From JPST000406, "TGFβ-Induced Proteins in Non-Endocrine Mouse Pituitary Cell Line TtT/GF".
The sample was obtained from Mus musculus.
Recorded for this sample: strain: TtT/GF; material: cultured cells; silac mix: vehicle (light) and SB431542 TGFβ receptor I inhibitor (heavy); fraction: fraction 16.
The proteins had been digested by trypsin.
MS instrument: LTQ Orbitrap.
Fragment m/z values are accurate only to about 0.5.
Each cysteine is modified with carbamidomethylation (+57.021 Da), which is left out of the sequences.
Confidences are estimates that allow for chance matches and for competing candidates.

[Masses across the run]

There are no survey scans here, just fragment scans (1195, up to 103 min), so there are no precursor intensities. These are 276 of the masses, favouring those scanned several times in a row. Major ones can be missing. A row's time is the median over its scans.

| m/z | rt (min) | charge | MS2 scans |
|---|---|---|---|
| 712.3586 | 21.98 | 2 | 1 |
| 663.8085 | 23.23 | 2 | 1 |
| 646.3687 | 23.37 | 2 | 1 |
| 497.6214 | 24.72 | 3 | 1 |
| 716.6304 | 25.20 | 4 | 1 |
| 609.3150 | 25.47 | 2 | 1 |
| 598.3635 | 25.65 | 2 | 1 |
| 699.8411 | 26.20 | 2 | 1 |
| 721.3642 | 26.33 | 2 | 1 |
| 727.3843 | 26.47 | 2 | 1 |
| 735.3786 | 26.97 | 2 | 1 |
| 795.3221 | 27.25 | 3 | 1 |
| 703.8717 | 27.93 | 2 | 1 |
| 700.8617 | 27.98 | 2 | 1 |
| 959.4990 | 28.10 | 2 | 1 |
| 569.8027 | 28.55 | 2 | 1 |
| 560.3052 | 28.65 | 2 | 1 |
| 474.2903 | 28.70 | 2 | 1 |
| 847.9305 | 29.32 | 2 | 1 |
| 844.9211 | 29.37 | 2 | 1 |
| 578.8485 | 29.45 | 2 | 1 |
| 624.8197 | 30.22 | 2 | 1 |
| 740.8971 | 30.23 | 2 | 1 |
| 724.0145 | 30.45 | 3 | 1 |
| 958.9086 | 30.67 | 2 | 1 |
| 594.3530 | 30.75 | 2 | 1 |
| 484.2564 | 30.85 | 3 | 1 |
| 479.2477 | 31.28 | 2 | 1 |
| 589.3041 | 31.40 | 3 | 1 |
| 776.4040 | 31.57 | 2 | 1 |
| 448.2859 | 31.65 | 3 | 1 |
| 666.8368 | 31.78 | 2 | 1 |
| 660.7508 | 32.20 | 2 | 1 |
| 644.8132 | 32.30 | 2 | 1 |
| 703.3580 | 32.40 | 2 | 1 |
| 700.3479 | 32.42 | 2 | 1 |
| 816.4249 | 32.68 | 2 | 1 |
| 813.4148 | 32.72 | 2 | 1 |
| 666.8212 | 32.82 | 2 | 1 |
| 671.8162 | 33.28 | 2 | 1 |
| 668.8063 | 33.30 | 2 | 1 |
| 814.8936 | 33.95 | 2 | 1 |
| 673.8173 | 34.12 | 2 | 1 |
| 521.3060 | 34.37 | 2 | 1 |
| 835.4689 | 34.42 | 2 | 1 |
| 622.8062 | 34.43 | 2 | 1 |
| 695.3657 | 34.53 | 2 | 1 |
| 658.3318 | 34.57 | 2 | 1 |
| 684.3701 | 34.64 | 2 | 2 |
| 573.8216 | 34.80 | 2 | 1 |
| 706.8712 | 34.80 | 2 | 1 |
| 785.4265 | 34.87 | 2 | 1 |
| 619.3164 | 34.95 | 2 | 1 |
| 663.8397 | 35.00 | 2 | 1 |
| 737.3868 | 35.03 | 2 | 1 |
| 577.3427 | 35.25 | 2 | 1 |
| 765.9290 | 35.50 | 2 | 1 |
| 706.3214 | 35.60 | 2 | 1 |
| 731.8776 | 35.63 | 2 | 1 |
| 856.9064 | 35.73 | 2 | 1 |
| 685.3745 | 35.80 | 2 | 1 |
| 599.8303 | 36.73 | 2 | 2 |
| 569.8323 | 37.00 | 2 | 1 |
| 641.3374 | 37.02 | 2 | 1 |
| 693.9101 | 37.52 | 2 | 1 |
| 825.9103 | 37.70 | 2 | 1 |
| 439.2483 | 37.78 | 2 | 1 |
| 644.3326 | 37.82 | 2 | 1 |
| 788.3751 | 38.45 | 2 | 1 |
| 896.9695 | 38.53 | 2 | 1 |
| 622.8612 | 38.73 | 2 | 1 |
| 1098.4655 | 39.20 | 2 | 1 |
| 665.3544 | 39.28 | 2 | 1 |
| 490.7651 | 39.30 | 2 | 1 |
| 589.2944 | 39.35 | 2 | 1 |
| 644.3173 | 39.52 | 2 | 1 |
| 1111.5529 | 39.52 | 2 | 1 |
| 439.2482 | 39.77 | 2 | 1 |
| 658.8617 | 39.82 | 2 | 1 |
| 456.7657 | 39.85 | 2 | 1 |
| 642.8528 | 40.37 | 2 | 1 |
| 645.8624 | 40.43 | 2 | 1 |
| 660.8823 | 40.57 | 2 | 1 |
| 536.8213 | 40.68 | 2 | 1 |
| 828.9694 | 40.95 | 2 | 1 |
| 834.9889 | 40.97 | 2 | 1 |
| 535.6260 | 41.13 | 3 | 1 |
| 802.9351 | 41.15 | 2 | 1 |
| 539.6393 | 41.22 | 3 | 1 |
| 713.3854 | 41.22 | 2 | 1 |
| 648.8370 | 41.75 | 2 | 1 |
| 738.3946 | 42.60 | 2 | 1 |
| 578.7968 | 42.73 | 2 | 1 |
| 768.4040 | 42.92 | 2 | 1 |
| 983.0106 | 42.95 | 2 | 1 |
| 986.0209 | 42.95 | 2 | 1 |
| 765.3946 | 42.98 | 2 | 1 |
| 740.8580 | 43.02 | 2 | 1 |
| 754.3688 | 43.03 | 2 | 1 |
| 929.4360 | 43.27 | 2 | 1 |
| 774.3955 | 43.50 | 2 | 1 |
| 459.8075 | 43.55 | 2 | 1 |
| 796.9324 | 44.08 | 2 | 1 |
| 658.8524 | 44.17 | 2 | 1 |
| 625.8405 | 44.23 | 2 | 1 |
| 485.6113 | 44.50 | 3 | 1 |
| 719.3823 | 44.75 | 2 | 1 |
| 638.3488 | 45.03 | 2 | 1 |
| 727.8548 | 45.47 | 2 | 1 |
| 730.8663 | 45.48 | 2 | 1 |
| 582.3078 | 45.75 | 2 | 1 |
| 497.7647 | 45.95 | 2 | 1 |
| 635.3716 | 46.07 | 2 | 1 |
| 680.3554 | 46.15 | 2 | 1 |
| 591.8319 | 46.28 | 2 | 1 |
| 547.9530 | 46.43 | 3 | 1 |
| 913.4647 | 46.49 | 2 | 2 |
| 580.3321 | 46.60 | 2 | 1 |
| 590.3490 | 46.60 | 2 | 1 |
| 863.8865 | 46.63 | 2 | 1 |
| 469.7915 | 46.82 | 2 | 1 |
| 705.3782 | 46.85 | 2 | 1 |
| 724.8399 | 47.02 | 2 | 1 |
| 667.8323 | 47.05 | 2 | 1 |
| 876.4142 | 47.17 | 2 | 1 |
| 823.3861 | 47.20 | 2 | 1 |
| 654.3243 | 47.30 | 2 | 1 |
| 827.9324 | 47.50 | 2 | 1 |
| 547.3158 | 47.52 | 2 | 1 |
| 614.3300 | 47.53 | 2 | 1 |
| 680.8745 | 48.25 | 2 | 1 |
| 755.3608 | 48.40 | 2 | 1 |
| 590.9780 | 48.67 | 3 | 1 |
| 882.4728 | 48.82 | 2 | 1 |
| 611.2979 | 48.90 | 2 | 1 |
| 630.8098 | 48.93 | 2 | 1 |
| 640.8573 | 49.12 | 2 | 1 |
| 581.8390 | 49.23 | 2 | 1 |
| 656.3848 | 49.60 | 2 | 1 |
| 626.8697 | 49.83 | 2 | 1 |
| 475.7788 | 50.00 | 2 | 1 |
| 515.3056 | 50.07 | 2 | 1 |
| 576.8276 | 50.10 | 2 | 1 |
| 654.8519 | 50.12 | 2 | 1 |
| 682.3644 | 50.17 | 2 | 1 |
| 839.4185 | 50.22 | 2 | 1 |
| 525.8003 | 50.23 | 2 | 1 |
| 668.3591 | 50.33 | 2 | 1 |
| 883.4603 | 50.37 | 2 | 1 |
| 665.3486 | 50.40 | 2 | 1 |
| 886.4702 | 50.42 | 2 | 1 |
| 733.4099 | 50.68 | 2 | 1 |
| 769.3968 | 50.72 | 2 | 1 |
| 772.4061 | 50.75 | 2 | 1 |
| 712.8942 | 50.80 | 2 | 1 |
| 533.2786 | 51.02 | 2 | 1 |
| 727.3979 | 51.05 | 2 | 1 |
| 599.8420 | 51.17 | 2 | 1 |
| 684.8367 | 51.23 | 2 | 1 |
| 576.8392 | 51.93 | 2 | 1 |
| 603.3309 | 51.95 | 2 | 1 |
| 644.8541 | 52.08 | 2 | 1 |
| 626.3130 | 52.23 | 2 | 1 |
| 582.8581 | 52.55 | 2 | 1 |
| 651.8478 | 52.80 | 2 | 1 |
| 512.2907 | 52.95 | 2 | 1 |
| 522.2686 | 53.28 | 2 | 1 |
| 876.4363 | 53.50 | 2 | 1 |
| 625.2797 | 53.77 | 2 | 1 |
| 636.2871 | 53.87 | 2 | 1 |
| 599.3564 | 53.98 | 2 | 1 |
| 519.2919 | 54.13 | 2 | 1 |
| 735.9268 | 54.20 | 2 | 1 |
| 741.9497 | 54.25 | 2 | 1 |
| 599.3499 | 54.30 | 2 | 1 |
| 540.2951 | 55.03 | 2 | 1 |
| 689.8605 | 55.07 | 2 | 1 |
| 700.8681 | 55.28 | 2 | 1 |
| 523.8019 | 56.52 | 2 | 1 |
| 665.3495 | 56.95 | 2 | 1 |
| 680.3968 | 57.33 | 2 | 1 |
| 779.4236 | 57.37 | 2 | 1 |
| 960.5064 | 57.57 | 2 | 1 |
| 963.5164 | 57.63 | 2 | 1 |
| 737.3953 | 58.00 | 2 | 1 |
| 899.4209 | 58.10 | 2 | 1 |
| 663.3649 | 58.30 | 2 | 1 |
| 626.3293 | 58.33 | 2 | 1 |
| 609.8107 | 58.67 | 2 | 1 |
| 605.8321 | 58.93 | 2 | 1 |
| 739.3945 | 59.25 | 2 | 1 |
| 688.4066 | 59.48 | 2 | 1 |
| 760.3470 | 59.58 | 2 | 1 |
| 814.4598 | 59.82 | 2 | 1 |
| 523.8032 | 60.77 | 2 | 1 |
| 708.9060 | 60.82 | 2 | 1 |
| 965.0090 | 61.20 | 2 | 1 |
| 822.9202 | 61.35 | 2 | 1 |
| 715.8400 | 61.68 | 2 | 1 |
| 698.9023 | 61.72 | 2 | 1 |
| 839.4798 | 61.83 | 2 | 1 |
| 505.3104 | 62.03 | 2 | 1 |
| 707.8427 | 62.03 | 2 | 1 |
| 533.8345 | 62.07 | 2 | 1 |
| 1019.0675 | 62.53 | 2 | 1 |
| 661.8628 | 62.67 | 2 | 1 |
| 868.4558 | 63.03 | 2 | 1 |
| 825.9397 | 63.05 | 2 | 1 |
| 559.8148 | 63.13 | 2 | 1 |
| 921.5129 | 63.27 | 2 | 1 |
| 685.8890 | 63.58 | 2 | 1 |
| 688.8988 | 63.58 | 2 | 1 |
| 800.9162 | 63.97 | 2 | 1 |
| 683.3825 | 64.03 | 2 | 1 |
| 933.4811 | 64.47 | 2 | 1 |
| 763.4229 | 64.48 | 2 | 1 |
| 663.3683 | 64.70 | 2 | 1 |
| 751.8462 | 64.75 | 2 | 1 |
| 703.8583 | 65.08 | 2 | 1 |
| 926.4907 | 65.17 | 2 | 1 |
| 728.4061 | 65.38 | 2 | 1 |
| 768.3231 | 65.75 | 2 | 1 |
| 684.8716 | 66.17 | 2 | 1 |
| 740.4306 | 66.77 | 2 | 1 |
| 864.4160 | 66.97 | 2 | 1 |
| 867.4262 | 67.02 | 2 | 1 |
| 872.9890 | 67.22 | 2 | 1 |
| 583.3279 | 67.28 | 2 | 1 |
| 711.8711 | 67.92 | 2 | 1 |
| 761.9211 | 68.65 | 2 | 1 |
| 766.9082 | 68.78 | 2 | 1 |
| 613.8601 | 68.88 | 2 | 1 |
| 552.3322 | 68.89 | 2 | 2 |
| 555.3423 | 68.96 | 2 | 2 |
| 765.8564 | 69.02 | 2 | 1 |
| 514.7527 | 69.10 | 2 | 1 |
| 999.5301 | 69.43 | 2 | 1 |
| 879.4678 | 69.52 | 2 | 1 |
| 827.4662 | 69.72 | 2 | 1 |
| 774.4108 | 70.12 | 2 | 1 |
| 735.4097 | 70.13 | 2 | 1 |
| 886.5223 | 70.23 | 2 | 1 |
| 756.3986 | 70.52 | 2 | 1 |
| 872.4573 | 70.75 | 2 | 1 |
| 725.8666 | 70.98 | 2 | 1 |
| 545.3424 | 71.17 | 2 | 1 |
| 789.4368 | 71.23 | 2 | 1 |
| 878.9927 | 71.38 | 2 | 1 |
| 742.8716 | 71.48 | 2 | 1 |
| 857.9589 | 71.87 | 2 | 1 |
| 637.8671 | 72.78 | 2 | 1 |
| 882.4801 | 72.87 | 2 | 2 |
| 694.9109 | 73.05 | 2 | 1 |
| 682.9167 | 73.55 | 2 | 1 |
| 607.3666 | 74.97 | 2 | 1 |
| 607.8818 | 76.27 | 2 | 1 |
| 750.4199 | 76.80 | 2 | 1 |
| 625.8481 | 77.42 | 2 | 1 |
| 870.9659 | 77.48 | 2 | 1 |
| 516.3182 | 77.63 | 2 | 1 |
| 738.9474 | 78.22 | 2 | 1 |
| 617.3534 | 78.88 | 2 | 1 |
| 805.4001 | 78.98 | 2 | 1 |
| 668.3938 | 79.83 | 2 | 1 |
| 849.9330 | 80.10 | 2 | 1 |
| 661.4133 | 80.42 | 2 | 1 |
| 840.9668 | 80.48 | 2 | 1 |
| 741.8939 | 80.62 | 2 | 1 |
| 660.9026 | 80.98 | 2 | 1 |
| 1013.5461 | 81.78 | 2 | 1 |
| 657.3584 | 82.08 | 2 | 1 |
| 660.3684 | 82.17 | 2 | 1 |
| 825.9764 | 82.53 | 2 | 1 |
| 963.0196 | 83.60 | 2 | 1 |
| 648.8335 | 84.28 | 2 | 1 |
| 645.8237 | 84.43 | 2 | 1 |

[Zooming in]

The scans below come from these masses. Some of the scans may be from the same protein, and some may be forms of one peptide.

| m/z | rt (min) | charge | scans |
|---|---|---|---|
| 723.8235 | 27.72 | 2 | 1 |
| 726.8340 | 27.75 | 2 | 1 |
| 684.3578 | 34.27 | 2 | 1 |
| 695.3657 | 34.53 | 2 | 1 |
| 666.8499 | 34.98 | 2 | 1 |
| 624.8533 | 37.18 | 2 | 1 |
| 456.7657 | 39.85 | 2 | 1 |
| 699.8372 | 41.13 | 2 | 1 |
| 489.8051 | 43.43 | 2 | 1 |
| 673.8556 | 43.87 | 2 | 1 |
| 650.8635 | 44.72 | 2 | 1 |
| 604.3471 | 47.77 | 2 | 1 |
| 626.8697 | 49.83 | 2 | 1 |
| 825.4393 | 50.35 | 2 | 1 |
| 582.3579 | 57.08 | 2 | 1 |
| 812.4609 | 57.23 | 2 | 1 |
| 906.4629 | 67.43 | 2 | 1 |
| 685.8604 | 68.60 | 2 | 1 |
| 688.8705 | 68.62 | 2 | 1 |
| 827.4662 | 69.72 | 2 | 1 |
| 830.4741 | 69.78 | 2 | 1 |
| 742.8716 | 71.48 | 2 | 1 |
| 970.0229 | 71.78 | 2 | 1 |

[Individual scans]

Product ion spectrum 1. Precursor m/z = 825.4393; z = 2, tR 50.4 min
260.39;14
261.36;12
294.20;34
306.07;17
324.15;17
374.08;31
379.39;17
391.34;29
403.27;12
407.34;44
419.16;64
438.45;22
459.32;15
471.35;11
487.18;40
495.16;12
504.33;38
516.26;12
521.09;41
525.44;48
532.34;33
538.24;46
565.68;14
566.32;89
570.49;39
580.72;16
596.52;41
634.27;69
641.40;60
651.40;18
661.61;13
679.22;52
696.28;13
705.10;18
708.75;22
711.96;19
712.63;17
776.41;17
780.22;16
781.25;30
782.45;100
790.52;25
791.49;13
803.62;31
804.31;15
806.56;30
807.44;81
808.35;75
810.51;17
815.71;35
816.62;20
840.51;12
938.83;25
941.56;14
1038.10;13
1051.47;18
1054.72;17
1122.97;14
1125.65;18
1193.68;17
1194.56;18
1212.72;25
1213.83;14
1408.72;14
Candidate: LQQSAALQTLASCPR[+6.0201]
Assignment confidence: 99%
From: Geranylgeranyl transferase type-2 subunit alpha (Rabggta, Q9JHK4)
Assignments:
y3: 438.45
y4: 525.44
y5: 596.52
y13²⁺: 705.10
y7: 810.51
b8: 840.51
b9: 941.56
y9: 1051.47
b10: 1054.72
b11: 1125.65
y11: 1193.68
b12-H2O: 1194.56
b12: 1212.72
b12+i: 1213.83
y13: 1408.72

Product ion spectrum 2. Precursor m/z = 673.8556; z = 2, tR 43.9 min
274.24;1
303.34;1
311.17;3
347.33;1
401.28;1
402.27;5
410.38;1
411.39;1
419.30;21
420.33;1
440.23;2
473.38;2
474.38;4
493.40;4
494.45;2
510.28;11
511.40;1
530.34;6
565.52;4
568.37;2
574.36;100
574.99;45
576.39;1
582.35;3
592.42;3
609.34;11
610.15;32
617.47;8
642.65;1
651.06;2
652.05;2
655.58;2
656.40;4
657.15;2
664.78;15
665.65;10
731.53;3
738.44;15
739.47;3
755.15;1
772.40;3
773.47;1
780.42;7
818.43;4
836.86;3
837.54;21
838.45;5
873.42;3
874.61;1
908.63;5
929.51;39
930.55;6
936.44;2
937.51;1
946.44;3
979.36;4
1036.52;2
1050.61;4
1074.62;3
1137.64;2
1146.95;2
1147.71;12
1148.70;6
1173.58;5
Candidate: GAAPNVVYTYTGK[+6.0201]
Assignment confidence: 99%
From: Cleavage and polyadenylation specificity factor subunit 6 (Cpsf6, Q6NVF9)
Assignments:
y3: 311.17
y7²⁺: 419.30
y4: 474.38
b6-NH3: 493.40
b6-NH3+i: 494.45
b6: 510.28
b6+i: 511.40
y10²⁺: 574.36
b7-NH3: 592.42
b7: 609.34
y11²⁺: 610.15
parent-H2O²⁺: 664.78
y6: 738.44
y6+i: 739.47
b8: 772.40
b8+i: 773.47
y7: 837.54
y7+i: 838.45
b9: 873.42
b9+i: 874.61
b10: 1036.52
y9: 1050.61
b11: 1137.64
y10: 1147.71
y10+i: 1148.70

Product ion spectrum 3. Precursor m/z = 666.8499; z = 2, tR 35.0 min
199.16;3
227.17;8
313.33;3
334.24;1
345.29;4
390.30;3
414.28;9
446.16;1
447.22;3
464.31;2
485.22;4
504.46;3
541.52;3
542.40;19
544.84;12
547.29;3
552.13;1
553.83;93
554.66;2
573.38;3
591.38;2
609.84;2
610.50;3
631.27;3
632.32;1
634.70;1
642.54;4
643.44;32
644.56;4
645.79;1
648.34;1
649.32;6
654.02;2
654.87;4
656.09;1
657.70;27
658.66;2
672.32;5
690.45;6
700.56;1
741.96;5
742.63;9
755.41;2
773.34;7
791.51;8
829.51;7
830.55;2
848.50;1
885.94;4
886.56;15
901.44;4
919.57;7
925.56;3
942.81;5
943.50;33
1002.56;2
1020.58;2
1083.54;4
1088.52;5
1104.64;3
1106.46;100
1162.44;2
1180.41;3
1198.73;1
Candidate: IIYGGSVTGATCK[+6.0201]
Assignment confidence: 99%
From: Triosephosphate isomerase (Tpi1, P17751)
Assignments:
a2: 199.16
b2: 227.17
b3: 390.30
y3: 414.28
b4: 447.22
y4: 485.22
b5: 504.46
y5: 542.40
y11-H2O²⁺: 544.84
y11²⁺: 553.83
b6-H2O: 573.38
b6: 591.38
y12²⁺: 610.50
y6: 643.44
y6+i: 644.56
parent-H2O²⁺: 657.70
b7-H2O: 672.32
b7: 690.45
y7: 742.63
b8-H2O: 773.34
b8: 791.51
y8: 829.51
b9: 848.50
y9: 886.56
b10-H2O: 901.44
b10: 919.57
y10-H2O: 925.56
y10: 943.50
b11: 1020.58
y11-H2O: 1088.52
y11: 1106.46

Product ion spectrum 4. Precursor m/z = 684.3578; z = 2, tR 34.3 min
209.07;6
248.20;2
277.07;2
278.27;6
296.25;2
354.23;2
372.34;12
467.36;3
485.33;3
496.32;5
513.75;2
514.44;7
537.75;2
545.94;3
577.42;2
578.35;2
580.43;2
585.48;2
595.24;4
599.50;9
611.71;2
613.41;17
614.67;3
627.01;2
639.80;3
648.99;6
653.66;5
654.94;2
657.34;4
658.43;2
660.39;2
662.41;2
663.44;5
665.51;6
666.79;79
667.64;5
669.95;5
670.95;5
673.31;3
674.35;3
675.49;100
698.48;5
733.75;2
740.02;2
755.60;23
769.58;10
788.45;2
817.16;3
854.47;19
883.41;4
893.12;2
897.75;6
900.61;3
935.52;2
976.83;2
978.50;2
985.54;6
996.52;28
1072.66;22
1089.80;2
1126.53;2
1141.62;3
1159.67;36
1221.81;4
Candidate: AHSSMVGVNLPQK
Assignment confidence: 99%
From: Phosphoglycerate kinase 1 (Pgk1, P09411)
Assignments:
b2: 209.07
b3-H2O: 278.27
b3: 296.25
y3-H2O: 354.23
y3: 372.34
y4-H2O: 467.36
y4: 485.33
b5-H2O: 496.32
b5: 514.44
y11²⁺: 580.43
b6-H2O: 595.24
y5: 599.50
b6: 613.41
y12²⁺: 648.99
parent-H2O²⁺: 675.49
y6: 698.48
y7: 755.60
b8: 769.58
y8: 854.47
b9: 883.41
b10-H2O: 978.50
y9: 985.54
b10: 996.52
y10: 1072.66
y11-H2O: 1141.62
y11: 1159.67
b12: 1221.81

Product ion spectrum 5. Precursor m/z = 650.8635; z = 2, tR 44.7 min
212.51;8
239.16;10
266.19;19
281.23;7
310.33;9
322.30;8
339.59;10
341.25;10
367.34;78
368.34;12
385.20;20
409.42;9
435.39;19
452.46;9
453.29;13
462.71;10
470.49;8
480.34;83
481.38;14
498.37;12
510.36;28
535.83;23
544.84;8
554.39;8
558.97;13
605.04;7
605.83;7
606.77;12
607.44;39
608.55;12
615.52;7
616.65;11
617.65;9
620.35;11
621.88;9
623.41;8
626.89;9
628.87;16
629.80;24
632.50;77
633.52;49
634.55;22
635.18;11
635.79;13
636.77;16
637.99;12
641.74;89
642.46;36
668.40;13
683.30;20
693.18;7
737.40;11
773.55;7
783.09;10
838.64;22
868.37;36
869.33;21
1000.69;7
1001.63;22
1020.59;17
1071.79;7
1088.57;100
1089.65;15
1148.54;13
Candidate: LVSYTNLTQGAK[+6.0201]
Assignment confidence: 99%
From: Solute carrier family 12 member 4 (Slc12a4, Q9JIS8)
Assignments:
y3: 281.23
y4: 409.42
a4: 435.39
y5: 510.36
y10²⁺: 544.84
y6: 623.41
parent-H2O²⁺: 641.74
y7: 737.40
b7-H2O: 773.55
y8: 838.64
y9: 1001.63
b9: 1020.59
y10: 1088.57
y10+i: 1089.65
b11: 1148.54

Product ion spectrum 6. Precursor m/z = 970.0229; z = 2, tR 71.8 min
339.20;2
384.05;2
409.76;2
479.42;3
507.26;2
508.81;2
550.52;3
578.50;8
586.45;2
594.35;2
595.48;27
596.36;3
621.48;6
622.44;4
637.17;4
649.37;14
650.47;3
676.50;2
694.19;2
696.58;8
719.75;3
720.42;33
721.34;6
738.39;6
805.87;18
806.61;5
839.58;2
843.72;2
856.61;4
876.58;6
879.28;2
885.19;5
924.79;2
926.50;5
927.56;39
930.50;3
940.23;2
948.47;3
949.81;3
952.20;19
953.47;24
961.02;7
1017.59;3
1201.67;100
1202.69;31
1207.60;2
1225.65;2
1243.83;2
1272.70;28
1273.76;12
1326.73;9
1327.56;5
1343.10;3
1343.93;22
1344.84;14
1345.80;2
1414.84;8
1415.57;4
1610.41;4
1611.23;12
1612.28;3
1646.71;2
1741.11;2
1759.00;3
Candidate: AVGTPVAAAPSSSFTPGFLR[+6.0201]
Assignment confidence: 99%
From: mRNA decay activator protein ZFP36L2 (Zfp36l2, P23949)
Assignments:
b6-H2O: 507.26
b7-H2O or y5-NH3: 578.50
y5: 595.48
y12²⁺: 637.17
b8-H2O: 649.37
b8-H2O+i: 650.47
y6: 696.58
b9-H2O: 720.42
b9-H2O+i: 721.34
b9: 738.39
y16²⁺: 805.87
y7: 843.72
y17²⁺: 856.61
y18²⁺: 885.19
y8: 930.50
y9: 1017.59
y11: 1201.67
y11+i: 1202.69
b14-H2O: 1225.65
b14: 1243.83
y12: 1272.70
y12+i: 1273.76
b15-H2O or y13-NH3: 1326.73
y13: 1343.93
y14: 1414.84
y16: 1611.23
y16+i: 1612.28
b19: 1759.00

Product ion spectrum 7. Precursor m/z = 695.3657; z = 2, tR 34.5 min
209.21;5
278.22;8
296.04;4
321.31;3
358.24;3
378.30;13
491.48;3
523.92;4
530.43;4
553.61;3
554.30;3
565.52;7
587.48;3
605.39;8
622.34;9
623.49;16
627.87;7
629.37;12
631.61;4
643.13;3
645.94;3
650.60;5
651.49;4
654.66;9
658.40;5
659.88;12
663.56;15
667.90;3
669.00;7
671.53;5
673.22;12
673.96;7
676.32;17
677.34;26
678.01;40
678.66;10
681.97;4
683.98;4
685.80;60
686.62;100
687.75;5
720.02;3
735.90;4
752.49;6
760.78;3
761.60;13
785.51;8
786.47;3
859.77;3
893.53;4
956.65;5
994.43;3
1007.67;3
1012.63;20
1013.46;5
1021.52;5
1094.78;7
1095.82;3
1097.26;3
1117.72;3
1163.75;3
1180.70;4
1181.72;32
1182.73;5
Against scan 4, this peptide measures about 22.02 Da heavier. The peaks in common include that scan's b2. Moved by the same mass, divided by the ion's charge: that scan's y9 to 1007.67, y10 to 1094.78, y11 to 1181.72, y12²⁺ to 659.88.
Candidate: AHSSM[+15.9949]VGVNLPQK[+6.0201]
Assignment confidence: 99%
From: Phosphoglycerate kinase 1 (Pgk1, P09411)
Assignments:
b2: 209.21
b3-H2O: 278.22
y3: 378.30
y4: 491.48
b5: 530.43
y5-H2O: 587.48
y5: 605.39
b6: 629.37
a7: 658.40
y12²⁺: 659.88
parent-H2O²⁺: 686.62
y7: 761.60
b8: 785.51
b8+i: 786.47
y9: 1007.67
b10: 1012.63
b10+i: 1013.46
y10: 1094.78
y10+i: 1095.82
y11-H2O: 1163.75
y11: 1181.72
y11+i: 1182.73

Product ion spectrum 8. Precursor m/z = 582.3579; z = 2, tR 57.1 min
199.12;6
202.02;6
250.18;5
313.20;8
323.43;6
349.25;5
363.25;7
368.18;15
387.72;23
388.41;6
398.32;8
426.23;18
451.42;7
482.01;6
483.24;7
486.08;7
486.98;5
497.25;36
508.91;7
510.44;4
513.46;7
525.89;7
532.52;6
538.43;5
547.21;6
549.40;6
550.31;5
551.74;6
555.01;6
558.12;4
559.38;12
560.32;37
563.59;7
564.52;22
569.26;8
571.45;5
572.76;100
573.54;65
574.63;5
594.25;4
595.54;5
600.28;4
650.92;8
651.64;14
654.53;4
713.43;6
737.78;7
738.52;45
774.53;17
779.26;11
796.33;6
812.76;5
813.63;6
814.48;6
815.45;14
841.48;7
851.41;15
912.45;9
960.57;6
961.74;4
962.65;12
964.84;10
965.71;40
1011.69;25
Candidate: VVNISSLQGLK[+6.0201]
Assignment confidence: 99%
From: Carbonyl reductase [NADPH] 3 (Cbr3, Q8K354)
Assignments:
b2: 199.12
b3: 313.20
y3: 323.43
a4: 398.32
b4: 426.23
y4: 451.42
b5: 513.46
y5: 564.52
b6: 600.28
y6: 651.64
b7: 713.43
y7: 738.52
b8: 841.48
y8: 851.41
y9: 965.71
b10: 1011.69

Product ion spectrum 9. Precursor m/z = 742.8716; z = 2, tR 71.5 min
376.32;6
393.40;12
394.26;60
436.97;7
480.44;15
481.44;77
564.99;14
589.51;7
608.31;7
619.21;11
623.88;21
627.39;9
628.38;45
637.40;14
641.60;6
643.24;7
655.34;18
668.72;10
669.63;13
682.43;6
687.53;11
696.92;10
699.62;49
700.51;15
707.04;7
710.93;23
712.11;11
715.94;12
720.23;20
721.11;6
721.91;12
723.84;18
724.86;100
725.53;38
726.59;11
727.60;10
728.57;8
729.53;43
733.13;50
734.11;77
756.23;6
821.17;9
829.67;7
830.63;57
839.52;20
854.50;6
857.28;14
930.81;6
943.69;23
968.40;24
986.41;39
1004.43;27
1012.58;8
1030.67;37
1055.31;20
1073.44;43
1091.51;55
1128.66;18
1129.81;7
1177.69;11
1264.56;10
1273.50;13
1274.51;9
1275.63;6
Candidate: GYSFSLTTFSPSGK[+6.0201]
Assignment confidence: 99%
From: Proteasome subunit alpha type-2 (Psma2, P49722)
Assignments:
y4-H2O: 376.32
y4: 394.26
y5: 481.44
y11²⁺: 589.51
a6: 627.39
y6: 628.38
b6-H2O: 637.40
b6: 655.34
y7: 729.53
parent-H2O²⁺: 734.11
b7: 756.23
y8: 830.63
b8-H2O: 839.52
b8: 857.28
y9: 943.69
b9: 1004.43
y10-H2O: 1012.58
y10: 1030.67
b10: 1091.51
y11: 1177.69
y12: 1264.56

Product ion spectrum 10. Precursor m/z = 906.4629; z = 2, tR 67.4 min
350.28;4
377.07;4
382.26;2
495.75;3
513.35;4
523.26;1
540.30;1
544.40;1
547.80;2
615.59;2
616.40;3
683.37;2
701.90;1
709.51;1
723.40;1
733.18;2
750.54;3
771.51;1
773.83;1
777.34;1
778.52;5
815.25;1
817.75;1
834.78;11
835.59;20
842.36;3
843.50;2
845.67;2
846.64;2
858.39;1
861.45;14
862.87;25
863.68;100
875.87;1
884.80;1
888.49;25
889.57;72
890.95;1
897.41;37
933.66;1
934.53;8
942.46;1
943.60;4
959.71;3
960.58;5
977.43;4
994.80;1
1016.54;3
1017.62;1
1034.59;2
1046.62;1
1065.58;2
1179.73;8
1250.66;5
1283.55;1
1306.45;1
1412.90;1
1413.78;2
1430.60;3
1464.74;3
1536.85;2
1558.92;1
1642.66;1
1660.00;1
Candidate: QFASQANMVGPWIQTK[+6.0201]
Assignment confidence: 99%
From: Alpha-actinin-4 (Actn4, P57780)
Assignments:
b6-NH3: 616.40
y6: 778.52
y7: 835.59
y15²⁺: 842.36
b8-NH3: 861.45
parent-H2O²⁺: 897.41
y8: 934.53
b9-NH3: 960.58
b9: 977.43
b10-H2O: 1016.54
y10: 1179.73
y11: 1250.66
b13: 1430.60

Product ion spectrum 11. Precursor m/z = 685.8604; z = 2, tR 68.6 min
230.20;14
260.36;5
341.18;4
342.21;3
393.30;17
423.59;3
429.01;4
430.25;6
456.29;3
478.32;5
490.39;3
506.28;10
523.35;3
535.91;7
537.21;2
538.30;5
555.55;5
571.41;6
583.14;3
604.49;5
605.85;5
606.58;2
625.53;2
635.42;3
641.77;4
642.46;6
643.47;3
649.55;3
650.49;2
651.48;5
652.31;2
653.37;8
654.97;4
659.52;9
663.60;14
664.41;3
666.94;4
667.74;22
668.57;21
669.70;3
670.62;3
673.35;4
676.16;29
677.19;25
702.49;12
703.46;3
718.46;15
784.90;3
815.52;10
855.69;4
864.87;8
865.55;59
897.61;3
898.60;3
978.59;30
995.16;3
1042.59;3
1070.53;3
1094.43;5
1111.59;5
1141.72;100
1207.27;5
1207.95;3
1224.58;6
Candidate: TQYIFNNMVLK
Assignment confidence: 99%
From: Alpha-mannosidase 2 (Man2a1, P27046)
Assignments:
b2: 230.20
y2: 260.36
b3: 393.30
a4: 478.32
y4: 490.39
b4: 506.28
y9²⁺: 571.41
y5: 604.49
b5: 653.37
y6: 718.46
y7: 865.55
y8: 978.59
b9: 1111.59
y9: 1141.72
b10: 1224.58

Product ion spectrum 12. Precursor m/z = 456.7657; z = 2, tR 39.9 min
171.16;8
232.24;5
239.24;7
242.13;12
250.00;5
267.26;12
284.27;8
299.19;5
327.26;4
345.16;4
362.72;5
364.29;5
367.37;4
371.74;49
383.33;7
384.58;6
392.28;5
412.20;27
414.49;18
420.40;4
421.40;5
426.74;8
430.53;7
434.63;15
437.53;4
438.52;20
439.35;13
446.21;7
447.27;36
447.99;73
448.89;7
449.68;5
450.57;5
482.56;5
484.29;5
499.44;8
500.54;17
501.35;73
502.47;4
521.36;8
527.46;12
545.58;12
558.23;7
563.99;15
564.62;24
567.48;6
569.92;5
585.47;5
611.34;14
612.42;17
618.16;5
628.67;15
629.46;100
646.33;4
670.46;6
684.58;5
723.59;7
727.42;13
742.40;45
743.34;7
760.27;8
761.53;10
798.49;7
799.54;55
Candidate: LGIQSFNK[+6.0201]
Assignment confidence: 99%
From: Hematopoietic progenitor cell antigen CD34 (Cd34, Q64314)
Assignments:
b2: 171.16
y2: 267.26
b3: 284.27
y6²⁺: 371.74
b4: 412.20
y3: 414.49
parent-H2O²⁺: 447.99
y4-NH3: 484.29
b5: 499.44
y4: 501.35
y4+i: 502.47
y5-H2O: 611.34
y5-NH3: 612.42
y5: 629.46
b6: 646.33
y6: 742.40
y7: 799.54

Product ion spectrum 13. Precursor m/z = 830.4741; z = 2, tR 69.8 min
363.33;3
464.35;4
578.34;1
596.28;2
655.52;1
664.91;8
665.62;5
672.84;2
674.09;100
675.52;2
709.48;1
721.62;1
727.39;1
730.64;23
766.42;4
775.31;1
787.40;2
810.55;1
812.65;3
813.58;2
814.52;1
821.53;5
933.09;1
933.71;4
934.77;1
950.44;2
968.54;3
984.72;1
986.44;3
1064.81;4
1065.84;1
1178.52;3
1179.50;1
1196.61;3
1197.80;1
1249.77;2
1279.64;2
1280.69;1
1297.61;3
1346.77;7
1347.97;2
Candidate: ISLPGQMTGTPITPLK[+6.0201]
Assignment confidence: 99%
From: Golgi reassembly-stacking protein 2 (Gorasp2, Q99JX3)
Assignments:
y3: 363.33
y4: 464.35
y13-H2O²⁺: 664.91
y13²⁺: 674.09
y14²⁺: 730.64
parent-H2O²⁺: 821.53
y9: 933.71
y9+i: 934.77
b10-H2O: 968.54
b10: 986.44
y10: 1064.81
y10+i: 1065.84
b12-H2O: 1178.52
b12: 1196.61
b12+i: 1197.80
b13-H2O: 1279.64
b13: 1297.61
y13: 1346.77

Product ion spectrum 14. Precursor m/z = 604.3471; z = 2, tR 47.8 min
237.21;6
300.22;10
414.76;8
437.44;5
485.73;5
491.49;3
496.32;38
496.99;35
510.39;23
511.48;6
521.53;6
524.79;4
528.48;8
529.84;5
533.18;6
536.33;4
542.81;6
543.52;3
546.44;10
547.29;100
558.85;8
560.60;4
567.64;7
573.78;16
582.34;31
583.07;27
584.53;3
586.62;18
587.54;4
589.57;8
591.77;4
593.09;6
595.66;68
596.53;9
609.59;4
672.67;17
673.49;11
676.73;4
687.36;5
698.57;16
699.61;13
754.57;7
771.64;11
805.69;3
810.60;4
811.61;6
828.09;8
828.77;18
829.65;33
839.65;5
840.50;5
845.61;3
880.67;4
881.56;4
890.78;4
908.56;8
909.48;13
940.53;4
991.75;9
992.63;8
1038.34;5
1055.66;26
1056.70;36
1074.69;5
Candidate: DTYGVR[+6.0201]PLFK[+6.0201]
Assignment confidence: 99%
From: Asparagine synthetase [glutamine-hydrolyzing] (Asns, Q61024)
Assignments:
y2: 300.22
y7²⁺: 414.76
b4: 437.44
y8²⁺: 496.32
y4: 510.39
y4+i: 511.48
b5: 536.33
y9²⁺: 547.29
parent-H2O²⁺: 595.66
y5: 672.67
b6: 698.57
y6-NH3: 754.57
y6: 771.64
y7-NH3: 811.61
y7: 828.77
b8: 908.56
y8: 991.75
b9: 1055.66
y9-H2O: 1074.69

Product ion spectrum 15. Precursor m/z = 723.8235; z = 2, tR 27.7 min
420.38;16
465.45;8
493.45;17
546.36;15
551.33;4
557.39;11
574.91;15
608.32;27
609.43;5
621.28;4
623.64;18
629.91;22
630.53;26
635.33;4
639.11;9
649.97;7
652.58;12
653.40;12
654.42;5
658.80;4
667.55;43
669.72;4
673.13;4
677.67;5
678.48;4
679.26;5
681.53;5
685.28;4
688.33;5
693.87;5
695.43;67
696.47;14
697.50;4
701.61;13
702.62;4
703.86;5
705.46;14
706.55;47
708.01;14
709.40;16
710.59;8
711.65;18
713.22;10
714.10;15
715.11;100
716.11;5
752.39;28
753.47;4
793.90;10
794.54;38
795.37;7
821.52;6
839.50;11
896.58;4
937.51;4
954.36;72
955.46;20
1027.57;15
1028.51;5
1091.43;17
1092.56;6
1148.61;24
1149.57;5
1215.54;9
Candidate: IGQGHCVSGMGMGR
Assignment confidence: 99%
From: Fibrillin-1 (Fbn1, Q61554)
Assignments:
y4: 420.38
a5: 465.45
b5: 493.45
y10²⁺: 546.36
y5: 551.33
y11²⁺: 574.91
y6: 608.32
y6+i: 609.43
b6-H2O: 635.33
y12²⁺: 639.11
b6: 653.40
b6+i: 654.42
y13²⁺: 667.55
y7: 695.43
y7+i: 696.47
parent-H2O²⁺: 715.11
b7: 752.39
b7+i: 753.47
y8: 794.54
y8+i: 795.37
b8-H2O: 821.52
b8: 839.50
b9: 896.58
y9-NH3: 937.51
y9: 954.36
y9+i: 955.46
b10: 1027.57
b10+i: 1028.51
y10: 1091.43
y10+i: 1092.56
y11: 1148.61
y11+i: 1149.57
b12: 1215.54

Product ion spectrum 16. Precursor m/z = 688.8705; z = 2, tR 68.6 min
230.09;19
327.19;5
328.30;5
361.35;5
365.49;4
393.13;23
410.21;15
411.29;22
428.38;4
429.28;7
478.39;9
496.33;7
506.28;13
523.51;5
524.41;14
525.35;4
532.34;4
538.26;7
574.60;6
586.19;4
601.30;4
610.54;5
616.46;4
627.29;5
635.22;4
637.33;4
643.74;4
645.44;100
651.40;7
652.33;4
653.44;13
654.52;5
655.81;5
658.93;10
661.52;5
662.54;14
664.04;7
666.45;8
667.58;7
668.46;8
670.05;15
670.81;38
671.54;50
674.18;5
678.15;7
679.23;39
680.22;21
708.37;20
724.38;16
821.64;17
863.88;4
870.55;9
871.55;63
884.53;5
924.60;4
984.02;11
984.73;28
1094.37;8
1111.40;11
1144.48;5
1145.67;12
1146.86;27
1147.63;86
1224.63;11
Against scan 11, this peptide measures about 6.02 Da heavier. Recurring here: scan 11's b2, b3, b4, b5, b9 and b10. Moved by the same mass: scan 11's y4 to 496.33, y6 to 724.38, y7 to 871.55, y8 to 984.73, y9 to 1147.63.
Candidate: TQYIFNNMVLK[+6.0201]
Assignment confidence: 99%
From: Alpha-mannosidase 2 (Man2a1, P27046)
Assignments:
b2: 230.09
b3: 393.13
y4-H2O or a4: 478.39
y4: 496.33
b4: 506.28
b5: 653.44
b5+i: 654.52
y6: 724.38
y7: 871.55
y8: 984.73
b9: 1111.40
y9: 1147.63
b10: 1224.63

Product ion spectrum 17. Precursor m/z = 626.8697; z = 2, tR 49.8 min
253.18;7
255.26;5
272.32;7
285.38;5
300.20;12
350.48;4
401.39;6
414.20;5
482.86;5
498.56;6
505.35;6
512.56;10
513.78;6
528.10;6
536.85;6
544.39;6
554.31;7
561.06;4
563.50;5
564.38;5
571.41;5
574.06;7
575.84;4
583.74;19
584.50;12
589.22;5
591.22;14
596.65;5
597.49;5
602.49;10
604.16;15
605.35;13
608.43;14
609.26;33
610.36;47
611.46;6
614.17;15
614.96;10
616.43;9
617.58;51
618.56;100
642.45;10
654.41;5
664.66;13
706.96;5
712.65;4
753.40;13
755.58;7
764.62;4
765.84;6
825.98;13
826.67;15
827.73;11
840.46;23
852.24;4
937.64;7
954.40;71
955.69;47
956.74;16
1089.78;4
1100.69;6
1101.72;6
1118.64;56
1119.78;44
Candidate: K[+6.0201]YEAIQLTFK[+6.0201]
Assignment confidence: 99%
From: Structural maintenance of chromosomes protein 3 (Smc3, Q9CW03)
Assignments:
y2: 300.20
y3: 401.39
parent-H2O²⁺: 617.58
y5: 642.45
y6: 755.58
y7: 826.67
y8-H2O: 937.64
y8: 955.69
y8+i: 956.74
y9-NH3: 1101.72
y9: 1118.64
y9+i: 1119.78

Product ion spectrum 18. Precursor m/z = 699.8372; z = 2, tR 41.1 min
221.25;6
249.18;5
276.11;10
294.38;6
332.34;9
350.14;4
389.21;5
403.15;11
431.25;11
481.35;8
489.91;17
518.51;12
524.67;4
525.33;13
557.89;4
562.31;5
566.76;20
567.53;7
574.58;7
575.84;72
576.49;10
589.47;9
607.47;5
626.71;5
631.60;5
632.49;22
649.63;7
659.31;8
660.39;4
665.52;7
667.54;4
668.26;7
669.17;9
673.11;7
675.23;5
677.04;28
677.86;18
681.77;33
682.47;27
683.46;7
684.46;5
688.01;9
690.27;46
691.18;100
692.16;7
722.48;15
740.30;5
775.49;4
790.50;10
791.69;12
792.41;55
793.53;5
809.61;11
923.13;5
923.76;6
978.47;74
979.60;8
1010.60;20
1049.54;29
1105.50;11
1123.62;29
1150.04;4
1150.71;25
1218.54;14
Candidate: TFTAWCNSHLR[+6.0201]
Assignment confidence: 99%
From: Alpha-actinin-4 (Actn4, P57780) (or a close relative)
Assignments:
a2: 221.25
b2: 249.18
y2: 294.38
b3-H2O: 332.34
b3: 350.14
b4-H2O: 403.15
y3: 431.25
y7²⁺: 489.91
y4: 518.51
y8²⁺: 525.33
y9-H2O²⁺: 566.76
y9²⁺: 575.84
y5: 632.49
parent-H2O²⁺: 691.18
y6: 792.41
y6+i: 793.53
y7: 978.47
y7+i: 979.60
y8: 1049.54
b9: 1105.50
y9: 1150.71
b10: 1218.54

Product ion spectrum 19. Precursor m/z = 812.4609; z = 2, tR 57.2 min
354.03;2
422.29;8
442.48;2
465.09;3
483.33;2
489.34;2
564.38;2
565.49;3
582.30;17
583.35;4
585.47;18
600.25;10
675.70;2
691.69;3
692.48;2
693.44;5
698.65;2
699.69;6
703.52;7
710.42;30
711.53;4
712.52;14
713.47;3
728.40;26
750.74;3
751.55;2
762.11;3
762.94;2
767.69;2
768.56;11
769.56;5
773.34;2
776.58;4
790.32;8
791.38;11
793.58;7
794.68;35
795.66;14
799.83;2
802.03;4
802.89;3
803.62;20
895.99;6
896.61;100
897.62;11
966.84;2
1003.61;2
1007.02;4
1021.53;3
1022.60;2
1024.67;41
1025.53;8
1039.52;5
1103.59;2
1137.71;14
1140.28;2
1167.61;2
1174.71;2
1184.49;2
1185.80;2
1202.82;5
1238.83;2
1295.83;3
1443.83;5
Candidate: VTQGTLQPTLYQIR[+6.0201]
Assignment confidence: 99%
From: Protein flightless-1 homolog (Flii, Q9JJ28)
Assignments:
y3: 422.29
b6-H2O: 582.30
y4: 585.47
b6: 600.25
y5: 698.65
b7-H2O: 710.42
y12²⁺: 712.52
b7: 728.40
parent-H2O²⁺: 803.62
y7: 896.61
y7+i: 897.62
b10-H2O: 1021.53
y8: 1024.67
y8+i: 1025.53
b10: 1039.52
y9: 1137.71
b11-NH3: 1185.80
b11: 1202.82
y10: 1238.83
y11: 1295.83
b13: 1443.83

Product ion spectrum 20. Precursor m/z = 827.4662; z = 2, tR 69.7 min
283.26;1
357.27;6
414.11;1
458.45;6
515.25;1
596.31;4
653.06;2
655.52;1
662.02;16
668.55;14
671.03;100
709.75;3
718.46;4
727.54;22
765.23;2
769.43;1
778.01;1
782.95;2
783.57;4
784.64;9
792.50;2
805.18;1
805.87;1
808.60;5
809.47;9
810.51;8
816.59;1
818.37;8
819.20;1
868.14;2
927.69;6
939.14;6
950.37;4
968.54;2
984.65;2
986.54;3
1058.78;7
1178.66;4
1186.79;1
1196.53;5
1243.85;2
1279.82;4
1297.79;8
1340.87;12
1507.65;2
Compared with scan 13, the neutral mass is about 6.02 Da lighter. Recurring here: that scan's b10, b12 and b13. Moved by the same mass: scan 13's y3 to 357.27, y4 to 458.45, y9 to 927.69, y10 to 1058.78, y13 to 1340.87.
Candidate: ISLPGQMTGTPITPLK
Assignment confidence: 99%
From: Golgi reassembly-stacking protein 2 (Gorasp2, Q99JX3)
Assignments:
y3: 357.27
y4: 458.45
b6: 596.31
y13-H2O²⁺: 662.02
y6: 668.55
y13²⁺: 671.03
y14-H2O²⁺: 718.46
b7: 727.54
y8-H2O: 808.60
y8-NH3: 809.47
parent-H2O²⁺: 818.37
y9: 927.69
b10-H2O: 968.54
b10: 986.54
y10: 1058.78
b12-H2O: 1178.66
b12: 1196.53
b13-H2O: 1279.82
b13: 1297.79
y13: 1340.87

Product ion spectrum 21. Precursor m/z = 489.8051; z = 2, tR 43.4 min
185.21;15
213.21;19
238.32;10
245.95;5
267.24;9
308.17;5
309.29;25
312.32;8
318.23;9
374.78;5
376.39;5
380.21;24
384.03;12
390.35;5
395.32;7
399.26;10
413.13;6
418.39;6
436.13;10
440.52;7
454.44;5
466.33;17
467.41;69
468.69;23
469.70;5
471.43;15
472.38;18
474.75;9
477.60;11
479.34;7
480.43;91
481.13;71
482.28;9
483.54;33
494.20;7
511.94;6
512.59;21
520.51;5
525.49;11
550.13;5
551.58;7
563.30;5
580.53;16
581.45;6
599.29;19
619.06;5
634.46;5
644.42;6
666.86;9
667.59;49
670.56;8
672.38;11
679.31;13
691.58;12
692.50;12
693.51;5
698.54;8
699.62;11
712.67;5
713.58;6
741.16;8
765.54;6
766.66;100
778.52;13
Candidate: VLVSLSAAGR[+6.0201]
Assignment confidence: 99%
From: Annexin A4 (Anxa4, P97429)
Assignments:
a2: 185.21
b2: 213.21
y2: 238.32
y3: 309.29
b3: 312.32
y4: 380.21
y8²⁺: 384.03
b4: 399.26
y9²⁺: 440.52
y5: 467.41
parent-H2O²⁺: 480.43
b5: 512.59
y6: 580.53
y7: 667.59
b7: 670.56
a8: 713.58
y8: 766.66

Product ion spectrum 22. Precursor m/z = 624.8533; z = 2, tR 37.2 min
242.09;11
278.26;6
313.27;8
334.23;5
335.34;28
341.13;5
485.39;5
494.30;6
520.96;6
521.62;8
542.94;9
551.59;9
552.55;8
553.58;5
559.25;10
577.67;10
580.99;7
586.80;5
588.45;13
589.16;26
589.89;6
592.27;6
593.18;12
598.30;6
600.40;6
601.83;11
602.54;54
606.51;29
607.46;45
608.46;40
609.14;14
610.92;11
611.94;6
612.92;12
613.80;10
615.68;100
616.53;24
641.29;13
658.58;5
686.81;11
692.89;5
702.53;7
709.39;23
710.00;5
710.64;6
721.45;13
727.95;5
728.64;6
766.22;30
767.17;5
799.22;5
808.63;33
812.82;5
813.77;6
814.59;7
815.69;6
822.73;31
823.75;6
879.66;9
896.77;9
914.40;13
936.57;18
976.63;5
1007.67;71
Candidate: LQAQSLSSVGPR[+6.0201]
Assignment confidence: 99%
From: U4/U6.U5 tri-snRNP-associated protein 1 (Sart1, Q9Z315)
Assignments:
b2: 242.09
y2: 278.26
b3: 313.27
y3: 335.34
parent-H2O²⁺: 615.68
b6: 641.29
y7: 721.45
y8: 808.63
b9: 914.40
y9: 936.57
y10: 1007.67

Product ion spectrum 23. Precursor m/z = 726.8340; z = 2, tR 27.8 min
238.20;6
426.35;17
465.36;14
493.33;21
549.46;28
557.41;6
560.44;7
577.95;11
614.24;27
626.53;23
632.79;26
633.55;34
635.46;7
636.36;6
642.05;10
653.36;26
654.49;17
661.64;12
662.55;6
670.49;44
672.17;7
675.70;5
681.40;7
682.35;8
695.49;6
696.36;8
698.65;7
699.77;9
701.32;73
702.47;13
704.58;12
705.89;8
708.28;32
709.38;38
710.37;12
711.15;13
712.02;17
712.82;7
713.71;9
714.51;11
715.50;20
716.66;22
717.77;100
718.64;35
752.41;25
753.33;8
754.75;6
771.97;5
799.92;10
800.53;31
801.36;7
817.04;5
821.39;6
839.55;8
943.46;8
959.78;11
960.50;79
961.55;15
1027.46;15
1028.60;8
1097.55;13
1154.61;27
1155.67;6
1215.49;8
Relative to scan 15, this peptide measures about 6.02 Da heavier. Shared peaks include that scan's b5, b6, b7, b8, b10 and b12. Shifted by that mass: that scan's y4 to 426.35, y5 to 557.41, y6 to 614.24, y7 to 701.32, y8 to 800.53.
Candidate: IGQGHCVSGMGMGR[+6.0201]
Assignment confidence: 99%
From: Fibrillin-1 (Fbn1, Q61554)
Assignments:
y2: 238.20
y4: 426.35
a5: 465.36
b5: 493.33
y10²⁺: 549.46
y5: 557.41
y11²⁺: 577.95
y6: 614.24
b6-H2O: 635.46
y12²⁺: 642.05
b6: 653.36
y13²⁺: 670.49
y7: 701.32
y7+i: 702.47
parent-H2O²⁺: 717.77
b7: 752.41
b7+i: 753.33
y8: 800.53
y8+i: 801.36
b8-H2O: 821.39
b8: 839.55
y9-NH3: 943.46
y9: 960.50
y9+i: 961.55
b10: 1027.46
b10+i: 1028.60
y10: 1097.55
y11: 1154.61
y11+i: 1155.67
b12: 1215.49

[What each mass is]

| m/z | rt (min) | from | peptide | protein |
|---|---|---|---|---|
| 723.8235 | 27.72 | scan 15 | IGQGHCVSGMGMGR | Fbn1 |
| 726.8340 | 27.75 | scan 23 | IGQGHCVSGMGMGR[+6.0201] | Fbn1 |
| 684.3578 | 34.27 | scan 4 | AHSSMVGVNLPQK | Pgk1 |
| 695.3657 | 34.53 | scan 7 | AHSSM[+15.9949]VGVNLPQK[+6.0201] | Pgk1 |
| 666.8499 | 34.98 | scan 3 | IIYGGSVTGATCK[+6.0201] | Tpi1 |
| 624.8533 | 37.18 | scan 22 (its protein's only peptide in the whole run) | LQAQSLSSVGPR[+6.0201] | Sart1 (rests on one peptide) |
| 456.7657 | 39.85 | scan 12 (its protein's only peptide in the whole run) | LGIQSFNK[+6.0201] | Cd34 (rests on one peptide) |
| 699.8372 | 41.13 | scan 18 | TFTAWCNSHLR[+6.0201] | Actn4 (or a close relative) |
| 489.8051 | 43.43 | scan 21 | VLVSLSAAGR[+6.0201] | Anxa4 |
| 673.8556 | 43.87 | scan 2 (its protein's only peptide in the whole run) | GAAPNVVYTYTGK[+6.0201] | Cpsf6 (rests on one peptide) |
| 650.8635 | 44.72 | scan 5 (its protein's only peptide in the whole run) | LVSYTNLTQGAK[+6.0201] | Slc12a4 (rests on one peptide) |
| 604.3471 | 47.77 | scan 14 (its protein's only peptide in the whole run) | DTYGVR[+6.0201]PLFK[+6.0201] | Asns (rests on one peptide) |
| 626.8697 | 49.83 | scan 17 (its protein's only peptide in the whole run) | K[+6.0201]YEAIQLTFK[+6.0201] | Smc3 (rests on one peptide) |
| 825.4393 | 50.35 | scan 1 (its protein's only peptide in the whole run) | LQQSAALQTLASCPR[+6.0201] | Rabggta (rests on one peptide) |
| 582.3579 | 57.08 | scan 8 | VVNISSLQGLK[+6.0201] | Cbr3 |
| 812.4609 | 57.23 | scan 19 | VTQGTLQPTLYQIR[+6.0201] | Flii |
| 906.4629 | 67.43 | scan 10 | QFASQANMVGPWIQTK[+6.0201] | Actn4 |
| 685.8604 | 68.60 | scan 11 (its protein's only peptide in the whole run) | TQYIFNNMVLK | Man2a1 (rests on one peptide) |
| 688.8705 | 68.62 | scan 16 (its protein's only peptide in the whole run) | TQYIFNNMVLK[+6.0201] | Man2a1 (rests on one peptide) |
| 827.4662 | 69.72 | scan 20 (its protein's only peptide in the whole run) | ISLPGQMTGTPITPLK | Gorasp2 (rests on one peptide) |
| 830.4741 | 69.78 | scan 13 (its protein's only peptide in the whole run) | ISLPGQMTGTPITPLK[+6.0201] | Gorasp2 (rests on one peptide) |
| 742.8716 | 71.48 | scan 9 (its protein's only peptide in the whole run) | GYSFSLTTFSPSGK[+6.0201] | Psma2 (rests on one peptide) |
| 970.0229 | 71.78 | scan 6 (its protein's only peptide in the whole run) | AVGTPVAAAPSSSFTPGFLR[+6.0201] | Zfp36l2 (rests on one peptide) |

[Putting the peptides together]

- Scans 10 and 18: 2 peptides of Alpha-actinin-4 (Actn4, P57780). These scans cover residues 56-66 and 654-669 of its 912 residues. 1 of the peptides could also come from a close relative.